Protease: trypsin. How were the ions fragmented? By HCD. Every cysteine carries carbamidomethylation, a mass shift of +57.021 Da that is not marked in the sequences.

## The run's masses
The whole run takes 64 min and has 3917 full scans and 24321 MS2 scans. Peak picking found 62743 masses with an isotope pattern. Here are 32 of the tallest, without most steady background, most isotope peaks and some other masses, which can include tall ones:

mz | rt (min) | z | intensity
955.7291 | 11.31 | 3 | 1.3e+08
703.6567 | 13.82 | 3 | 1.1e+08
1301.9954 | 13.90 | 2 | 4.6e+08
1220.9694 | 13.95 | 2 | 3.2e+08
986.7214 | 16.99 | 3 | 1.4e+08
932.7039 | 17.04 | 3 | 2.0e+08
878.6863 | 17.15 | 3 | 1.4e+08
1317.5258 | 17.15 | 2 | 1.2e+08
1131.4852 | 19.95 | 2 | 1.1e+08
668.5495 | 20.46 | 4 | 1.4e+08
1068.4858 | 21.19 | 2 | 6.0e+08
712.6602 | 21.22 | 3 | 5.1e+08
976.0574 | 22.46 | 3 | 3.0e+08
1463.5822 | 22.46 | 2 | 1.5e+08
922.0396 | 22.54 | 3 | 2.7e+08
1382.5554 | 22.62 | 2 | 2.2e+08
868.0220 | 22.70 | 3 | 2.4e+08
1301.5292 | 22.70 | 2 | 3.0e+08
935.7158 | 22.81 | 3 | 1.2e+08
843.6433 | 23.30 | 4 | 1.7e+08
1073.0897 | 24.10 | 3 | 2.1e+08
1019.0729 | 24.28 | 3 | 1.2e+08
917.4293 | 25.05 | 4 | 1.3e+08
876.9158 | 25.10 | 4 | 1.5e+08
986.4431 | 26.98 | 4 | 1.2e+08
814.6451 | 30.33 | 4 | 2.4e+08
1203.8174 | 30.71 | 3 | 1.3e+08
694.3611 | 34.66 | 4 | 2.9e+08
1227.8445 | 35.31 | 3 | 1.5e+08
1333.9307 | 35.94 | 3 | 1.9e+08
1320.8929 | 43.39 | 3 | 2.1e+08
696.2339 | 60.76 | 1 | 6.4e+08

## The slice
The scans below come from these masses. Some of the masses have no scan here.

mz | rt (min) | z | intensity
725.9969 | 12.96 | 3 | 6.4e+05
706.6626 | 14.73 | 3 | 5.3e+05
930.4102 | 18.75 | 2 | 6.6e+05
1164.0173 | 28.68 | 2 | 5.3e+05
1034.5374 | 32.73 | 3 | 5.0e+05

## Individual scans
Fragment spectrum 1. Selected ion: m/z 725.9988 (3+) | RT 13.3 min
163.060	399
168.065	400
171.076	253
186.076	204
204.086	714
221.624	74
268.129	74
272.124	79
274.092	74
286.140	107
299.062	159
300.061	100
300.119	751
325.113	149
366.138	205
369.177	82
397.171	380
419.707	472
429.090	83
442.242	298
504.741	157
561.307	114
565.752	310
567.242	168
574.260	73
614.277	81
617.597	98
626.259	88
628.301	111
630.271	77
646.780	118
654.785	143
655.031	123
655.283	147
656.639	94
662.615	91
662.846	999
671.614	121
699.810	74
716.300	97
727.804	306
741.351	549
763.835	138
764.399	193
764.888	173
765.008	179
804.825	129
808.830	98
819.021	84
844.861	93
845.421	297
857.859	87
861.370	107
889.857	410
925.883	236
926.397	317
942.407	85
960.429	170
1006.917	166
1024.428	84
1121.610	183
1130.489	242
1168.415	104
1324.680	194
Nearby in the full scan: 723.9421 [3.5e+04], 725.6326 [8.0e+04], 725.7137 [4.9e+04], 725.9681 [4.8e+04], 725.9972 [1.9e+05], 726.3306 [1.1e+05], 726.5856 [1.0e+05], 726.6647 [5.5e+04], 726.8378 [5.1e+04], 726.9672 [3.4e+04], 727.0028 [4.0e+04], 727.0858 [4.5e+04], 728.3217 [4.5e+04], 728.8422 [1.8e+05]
Candidate: STPRFGN(+1054.37)KSK
Match probability: 0.90
Assignments: 662.846 Y1++, 204.086 oxonium HexNAc, 168.065 oxonium HexNAc-2H2O, 442.242 b4+, 845.421 Y3++, 171.076 b2-H2O+, 366.138 oxonium HexHexNAc, 186.076 oxonium HexNAc-H2O, 1324.680 Y1+, 764.399 Y2++, 1121.610 Y0+, 561.307 Y0++, 286.140 b3+, 221.624 b4++, 268.129 b3-H2O+

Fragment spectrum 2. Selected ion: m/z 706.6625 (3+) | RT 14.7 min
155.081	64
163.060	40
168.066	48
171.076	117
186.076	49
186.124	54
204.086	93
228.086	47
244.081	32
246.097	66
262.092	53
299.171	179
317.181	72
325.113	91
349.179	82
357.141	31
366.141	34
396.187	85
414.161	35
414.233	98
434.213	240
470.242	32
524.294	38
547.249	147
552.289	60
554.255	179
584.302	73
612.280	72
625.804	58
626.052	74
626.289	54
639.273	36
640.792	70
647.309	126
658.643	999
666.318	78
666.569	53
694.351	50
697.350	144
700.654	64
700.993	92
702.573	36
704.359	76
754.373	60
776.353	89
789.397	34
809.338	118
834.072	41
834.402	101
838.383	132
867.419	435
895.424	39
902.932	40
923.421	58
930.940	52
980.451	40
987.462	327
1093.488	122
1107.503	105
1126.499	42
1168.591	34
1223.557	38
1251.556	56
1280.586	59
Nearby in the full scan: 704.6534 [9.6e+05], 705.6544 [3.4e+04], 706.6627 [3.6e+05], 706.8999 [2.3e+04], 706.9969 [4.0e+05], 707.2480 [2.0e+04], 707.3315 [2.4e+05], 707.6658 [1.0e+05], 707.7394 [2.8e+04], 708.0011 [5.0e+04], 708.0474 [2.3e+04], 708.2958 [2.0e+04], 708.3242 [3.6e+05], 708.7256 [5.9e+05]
Candidate: GSP(+15.99)GKP(+15.99)GPQGPSGDP(+15.99)GP(+15.99)P(+15.99)GPP(+15.99)GK
Match probability: 0.70
Close rivals: GSP(+15.99)GKPGP(+15.99)QGPSGDP(+15.99)GP(+15.99)P(+15.99)GPP(+15.99)GK (confidence 0.05)
Assignments, assuming the first: 658.643 y21+++, 867.419 y9+, 987.462 y21++, 434.213 y9++, 299.171 y3-H2O+, 697.350 y7+, 838.383 y18++, 414.233 y4+, 700.993 p-H2O+++ iso1, 396.187 int. P(+15.99)GPQ, 349.179 y7++, 584.302 y6+, 612.280 y13++, 317.181 y3+, 640.792 y14++, 700.654 p-H2O+++, 754.373 y8+, 1251.556 b14+, 186.124 y2-H2O+, 626.289 b14++, 930.940 y20++, 1126.499 y12+, 895.424 b10+, 1223.557 y13+, 357.141 int. PSGD

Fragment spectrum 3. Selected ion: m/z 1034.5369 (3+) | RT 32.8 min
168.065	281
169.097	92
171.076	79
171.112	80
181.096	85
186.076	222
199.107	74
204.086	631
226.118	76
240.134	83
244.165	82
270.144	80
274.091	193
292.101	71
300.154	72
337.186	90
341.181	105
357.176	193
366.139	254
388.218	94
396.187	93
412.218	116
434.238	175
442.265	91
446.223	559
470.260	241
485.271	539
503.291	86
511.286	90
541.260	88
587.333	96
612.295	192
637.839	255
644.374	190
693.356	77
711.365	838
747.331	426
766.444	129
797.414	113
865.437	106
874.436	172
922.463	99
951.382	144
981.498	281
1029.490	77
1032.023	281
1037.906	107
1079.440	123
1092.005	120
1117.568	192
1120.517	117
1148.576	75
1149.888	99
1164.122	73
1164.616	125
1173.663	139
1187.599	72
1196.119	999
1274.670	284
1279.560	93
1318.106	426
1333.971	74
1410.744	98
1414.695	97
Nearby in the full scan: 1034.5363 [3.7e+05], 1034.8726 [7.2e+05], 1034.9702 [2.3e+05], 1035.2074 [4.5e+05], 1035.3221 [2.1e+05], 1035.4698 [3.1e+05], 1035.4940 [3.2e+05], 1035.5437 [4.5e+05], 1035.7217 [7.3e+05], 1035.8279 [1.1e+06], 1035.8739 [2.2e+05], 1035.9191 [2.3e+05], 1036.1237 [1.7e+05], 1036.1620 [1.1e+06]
Candidate: unidentified

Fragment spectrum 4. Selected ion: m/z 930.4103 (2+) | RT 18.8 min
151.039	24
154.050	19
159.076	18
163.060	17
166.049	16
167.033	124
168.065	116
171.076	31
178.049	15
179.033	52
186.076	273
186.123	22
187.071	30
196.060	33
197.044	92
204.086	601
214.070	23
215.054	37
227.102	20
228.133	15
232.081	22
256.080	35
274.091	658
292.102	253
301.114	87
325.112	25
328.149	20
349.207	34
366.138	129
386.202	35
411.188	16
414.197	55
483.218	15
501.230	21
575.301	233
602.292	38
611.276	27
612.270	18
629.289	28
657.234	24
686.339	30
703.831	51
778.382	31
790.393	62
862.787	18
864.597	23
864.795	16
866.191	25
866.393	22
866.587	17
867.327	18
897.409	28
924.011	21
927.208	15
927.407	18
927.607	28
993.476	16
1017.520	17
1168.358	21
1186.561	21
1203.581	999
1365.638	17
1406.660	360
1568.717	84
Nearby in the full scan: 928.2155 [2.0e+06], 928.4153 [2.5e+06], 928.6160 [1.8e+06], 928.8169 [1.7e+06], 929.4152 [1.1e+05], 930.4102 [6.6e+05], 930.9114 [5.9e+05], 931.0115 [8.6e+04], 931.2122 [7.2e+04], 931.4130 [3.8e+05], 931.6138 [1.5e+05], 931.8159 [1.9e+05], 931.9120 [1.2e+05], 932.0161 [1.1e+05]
Candidate: unknown

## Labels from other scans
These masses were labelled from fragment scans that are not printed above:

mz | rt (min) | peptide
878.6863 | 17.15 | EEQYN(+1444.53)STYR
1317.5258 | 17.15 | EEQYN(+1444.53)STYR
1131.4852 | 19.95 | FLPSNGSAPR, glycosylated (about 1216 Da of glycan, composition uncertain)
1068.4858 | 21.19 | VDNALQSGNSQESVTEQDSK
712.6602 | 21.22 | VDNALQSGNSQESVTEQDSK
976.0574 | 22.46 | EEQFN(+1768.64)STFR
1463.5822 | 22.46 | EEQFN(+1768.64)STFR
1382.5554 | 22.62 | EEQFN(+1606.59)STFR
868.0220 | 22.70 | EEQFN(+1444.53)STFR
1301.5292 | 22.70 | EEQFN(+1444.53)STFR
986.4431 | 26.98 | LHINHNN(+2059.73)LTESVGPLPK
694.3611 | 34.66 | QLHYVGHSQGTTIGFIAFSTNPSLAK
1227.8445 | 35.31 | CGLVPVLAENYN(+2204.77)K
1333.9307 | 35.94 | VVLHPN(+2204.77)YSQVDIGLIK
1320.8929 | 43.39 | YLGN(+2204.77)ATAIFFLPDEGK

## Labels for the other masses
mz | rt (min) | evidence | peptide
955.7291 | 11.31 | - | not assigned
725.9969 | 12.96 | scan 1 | STPRFGN(+1054.37)KSK
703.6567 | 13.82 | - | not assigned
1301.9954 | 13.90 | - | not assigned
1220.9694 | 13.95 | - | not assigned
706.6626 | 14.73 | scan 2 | GSP(+15.99)GKP(+15.99)GPQGPSGDP(+15.99)GP(+15.99)P(+15.99)GPP(+15.99)GK (uncertain)
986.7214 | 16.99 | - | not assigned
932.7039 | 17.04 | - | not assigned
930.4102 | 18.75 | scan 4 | not assigned
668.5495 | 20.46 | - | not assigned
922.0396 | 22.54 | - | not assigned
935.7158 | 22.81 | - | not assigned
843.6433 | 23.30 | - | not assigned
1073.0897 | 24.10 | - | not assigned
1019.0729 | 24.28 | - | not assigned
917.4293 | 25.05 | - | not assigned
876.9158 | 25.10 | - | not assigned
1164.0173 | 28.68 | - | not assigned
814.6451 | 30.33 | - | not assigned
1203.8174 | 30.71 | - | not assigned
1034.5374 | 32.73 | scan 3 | not assigned
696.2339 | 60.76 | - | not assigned